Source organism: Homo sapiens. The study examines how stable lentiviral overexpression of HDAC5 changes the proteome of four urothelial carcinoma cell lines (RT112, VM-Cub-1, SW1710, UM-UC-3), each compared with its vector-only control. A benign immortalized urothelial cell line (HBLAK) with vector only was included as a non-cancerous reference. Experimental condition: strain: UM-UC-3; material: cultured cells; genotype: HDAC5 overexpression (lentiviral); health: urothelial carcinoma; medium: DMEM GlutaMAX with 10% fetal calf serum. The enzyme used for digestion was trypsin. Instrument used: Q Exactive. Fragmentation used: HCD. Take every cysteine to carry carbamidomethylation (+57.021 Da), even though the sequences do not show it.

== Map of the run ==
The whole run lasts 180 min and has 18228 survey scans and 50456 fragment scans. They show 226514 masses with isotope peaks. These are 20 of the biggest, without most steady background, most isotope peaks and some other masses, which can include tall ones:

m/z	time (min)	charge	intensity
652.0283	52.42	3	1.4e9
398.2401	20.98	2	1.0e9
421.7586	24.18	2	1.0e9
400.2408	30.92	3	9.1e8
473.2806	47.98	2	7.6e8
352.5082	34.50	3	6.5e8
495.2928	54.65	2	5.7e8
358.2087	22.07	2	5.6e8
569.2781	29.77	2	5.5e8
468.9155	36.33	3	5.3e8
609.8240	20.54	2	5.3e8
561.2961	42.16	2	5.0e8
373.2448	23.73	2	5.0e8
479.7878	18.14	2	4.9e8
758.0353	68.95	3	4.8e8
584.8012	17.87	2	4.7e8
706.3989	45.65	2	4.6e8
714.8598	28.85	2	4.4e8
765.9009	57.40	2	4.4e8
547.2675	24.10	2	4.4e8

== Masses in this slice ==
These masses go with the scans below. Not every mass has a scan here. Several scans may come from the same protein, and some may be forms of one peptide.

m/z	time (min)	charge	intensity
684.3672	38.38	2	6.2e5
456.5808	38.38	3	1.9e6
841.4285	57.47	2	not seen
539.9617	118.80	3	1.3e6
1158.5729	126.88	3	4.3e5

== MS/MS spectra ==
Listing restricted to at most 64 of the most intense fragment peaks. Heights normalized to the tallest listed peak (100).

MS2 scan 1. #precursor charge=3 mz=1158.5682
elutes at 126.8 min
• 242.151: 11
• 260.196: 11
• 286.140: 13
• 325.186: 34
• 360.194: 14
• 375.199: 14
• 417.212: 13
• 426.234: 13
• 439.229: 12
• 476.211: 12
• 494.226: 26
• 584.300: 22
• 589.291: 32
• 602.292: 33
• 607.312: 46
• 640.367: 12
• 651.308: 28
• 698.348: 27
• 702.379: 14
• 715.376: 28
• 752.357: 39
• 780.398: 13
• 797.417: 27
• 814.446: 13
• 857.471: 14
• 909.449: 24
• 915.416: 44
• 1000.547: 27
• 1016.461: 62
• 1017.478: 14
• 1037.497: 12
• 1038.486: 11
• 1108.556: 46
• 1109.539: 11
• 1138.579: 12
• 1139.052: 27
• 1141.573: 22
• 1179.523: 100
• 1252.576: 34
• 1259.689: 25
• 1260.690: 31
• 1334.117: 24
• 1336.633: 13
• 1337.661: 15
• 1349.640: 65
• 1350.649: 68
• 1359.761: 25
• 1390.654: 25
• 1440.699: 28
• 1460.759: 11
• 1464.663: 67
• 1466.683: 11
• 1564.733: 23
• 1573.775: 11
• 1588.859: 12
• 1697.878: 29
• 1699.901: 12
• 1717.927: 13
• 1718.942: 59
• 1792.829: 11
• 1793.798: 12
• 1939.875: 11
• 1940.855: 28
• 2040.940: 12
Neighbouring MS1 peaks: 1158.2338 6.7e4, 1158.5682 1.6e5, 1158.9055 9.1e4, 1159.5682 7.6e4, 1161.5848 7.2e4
Peaks accounted for: 375.199 = y3, 651.308 = y5, 752.357 = y6, 915.416 = y7, 1016.461 = y8, 1179.523 = y9, 1349.640 = y11, 1464.663 = y12, 1793.798 = y15, 1940.855 = y16, 607.312 = b6, 426.234 = b5-H2O, 589.291 = b6-H2O, 702.379 = b7-H2O, 1141.573 = b11-NH3, 286.140 = internal-DGL, 325.186 = internal-PLN, 439.229 = internal-PLNN, 602.292 = internal-PLNNY, 715.376 = internal-PLNNYL, 1350.649 = y11 isotope
Possible peptides:
1. IATSAYIPLNNYLVFN(+0.98)DVDGLYTYTFEAER, uncertain
2. IATSAYIPLNNYLVFNDVDGLYTYTFEAER picked at isotope +1, outside chance
3. IATSAYIPLNN(+0.98)YLVFNDVDGLYTYTFEAER, outside chance
4. IATSAYIPLN(+0.98)NYLVFNDVDGLYTYTFEAER, outside chance

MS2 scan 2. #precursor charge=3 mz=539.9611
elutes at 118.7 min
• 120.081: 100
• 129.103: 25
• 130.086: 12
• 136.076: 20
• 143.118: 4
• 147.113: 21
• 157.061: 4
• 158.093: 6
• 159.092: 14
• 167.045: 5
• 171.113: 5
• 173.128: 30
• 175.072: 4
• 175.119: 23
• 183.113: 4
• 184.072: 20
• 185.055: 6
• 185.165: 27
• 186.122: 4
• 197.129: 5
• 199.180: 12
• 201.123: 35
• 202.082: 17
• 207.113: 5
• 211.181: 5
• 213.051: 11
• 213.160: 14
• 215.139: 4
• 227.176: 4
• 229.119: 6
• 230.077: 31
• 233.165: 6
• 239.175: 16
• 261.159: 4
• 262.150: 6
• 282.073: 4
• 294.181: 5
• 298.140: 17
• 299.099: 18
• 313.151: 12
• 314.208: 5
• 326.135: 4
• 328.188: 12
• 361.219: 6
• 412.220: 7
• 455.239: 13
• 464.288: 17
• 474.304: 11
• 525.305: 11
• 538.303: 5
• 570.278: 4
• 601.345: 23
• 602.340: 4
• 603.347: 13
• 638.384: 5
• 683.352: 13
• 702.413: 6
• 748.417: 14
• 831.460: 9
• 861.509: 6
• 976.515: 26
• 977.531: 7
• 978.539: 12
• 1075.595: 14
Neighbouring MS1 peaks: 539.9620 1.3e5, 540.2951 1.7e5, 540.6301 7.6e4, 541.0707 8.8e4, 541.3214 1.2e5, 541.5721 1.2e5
Peaks accounted for: 147.113 = y1, 294.181 = y2, 464.288 = y4, 601.345 = y5, 748.417 = y6, 861.509 = y7, 976.515 = y8, 1075.595 = y9, 538.303 = y9^2+, 230.077 = b2, 129.103 = y1-H2O, 130.086 = y1-NH3, 213.051 = b2-NH3, 299.099 = b3-H2O, 202.082 = a2, 314.208 = internal-SII, 328.188 = internal-IVD, 455.239 = internal-IFHG, 120.081 = Imm-F
Possible peptides:
1. NDSIIVDIFHGLFK, secure

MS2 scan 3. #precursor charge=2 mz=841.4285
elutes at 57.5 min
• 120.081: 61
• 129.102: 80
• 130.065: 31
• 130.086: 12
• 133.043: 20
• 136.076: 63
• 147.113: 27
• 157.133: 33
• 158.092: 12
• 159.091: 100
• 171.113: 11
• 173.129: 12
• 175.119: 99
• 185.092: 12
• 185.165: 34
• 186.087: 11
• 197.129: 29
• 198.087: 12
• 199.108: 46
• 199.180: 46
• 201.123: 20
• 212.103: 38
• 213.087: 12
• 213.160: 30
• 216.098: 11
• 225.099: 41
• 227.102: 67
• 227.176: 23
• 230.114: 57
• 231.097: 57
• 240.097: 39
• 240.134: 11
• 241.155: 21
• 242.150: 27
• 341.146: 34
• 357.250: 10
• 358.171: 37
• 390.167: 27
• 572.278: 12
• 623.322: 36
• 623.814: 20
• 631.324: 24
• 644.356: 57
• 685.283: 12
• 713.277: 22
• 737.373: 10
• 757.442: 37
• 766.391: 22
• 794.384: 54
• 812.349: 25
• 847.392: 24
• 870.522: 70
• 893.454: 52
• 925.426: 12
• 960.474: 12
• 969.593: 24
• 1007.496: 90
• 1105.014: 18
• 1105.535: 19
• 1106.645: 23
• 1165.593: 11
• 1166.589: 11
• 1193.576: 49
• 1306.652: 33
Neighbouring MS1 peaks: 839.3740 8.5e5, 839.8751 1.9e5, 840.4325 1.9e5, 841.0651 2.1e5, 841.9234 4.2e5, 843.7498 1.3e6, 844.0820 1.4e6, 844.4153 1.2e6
Peaks accounted for: 175.119 = y1, 644.356 = y5, 757.442 = y6, 870.522 = y7, 969.593 = y8, 1106.645 = y9, 231.097 = b2, 713.277 = b6, 812.349 = b7, 925.426 = b8, 158.092 = y1-NH3, 213.087 = b2-H2O, 685.283 = a6, 133.043 = Imm-C(cam)
Possible peptides:
1. TEDTEHVIIPVCLR, probable

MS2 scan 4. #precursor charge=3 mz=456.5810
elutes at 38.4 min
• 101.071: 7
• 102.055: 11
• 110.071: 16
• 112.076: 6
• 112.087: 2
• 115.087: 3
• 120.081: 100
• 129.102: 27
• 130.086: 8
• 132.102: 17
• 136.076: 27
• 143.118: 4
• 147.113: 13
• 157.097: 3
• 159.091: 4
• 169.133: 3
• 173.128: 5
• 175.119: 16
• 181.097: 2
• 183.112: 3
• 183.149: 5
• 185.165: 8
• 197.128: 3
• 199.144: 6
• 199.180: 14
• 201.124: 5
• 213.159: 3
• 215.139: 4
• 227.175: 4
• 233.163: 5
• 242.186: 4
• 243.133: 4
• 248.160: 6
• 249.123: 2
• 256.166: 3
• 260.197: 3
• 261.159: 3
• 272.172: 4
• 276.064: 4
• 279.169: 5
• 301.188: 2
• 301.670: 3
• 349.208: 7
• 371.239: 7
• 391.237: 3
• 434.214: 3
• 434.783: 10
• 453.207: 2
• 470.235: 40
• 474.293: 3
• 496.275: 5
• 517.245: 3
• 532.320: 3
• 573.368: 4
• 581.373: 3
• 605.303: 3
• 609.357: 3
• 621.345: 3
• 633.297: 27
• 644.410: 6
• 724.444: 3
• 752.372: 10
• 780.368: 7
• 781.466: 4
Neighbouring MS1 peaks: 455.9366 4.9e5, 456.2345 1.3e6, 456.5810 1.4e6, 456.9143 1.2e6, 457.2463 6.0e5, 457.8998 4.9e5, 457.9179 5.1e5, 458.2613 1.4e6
Peaks accounted for: 147.113 = y1, 248.160 = y2, 349.208 = y3, 496.275 = y4, 609.357 = y5, 242.186 = b2, 517.245 = b4, 129.102 = y1-H2O, 130.086 = y1-NH3, 102.055 = Imm-E, 120.081 = Imm-F
Possible peptides:
1. LKDCIELFTTK, secure

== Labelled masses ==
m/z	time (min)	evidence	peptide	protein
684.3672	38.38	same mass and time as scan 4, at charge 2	LKDCIELFTTK	USP15
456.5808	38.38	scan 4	LKDCIELFTTK	USP15
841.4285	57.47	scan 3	TEDTEHVIIPVCLR	USP15
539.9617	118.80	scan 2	NDSIIVDIFHGLFK	USP15
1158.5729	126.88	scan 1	IATSAYIPLNNYLVFN(+0.98)DVDGLYTYTFEAER (modification uncertain)	UBA3

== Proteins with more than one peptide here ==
- Scans 2, 3 and 4: 3 peptides of Ubiquitin carboxyl-terminal hydrolase 15 (USP15, Q9Y4E8). These scans cover residues 430-443, 559-572 and 788-798 of its 981 residues.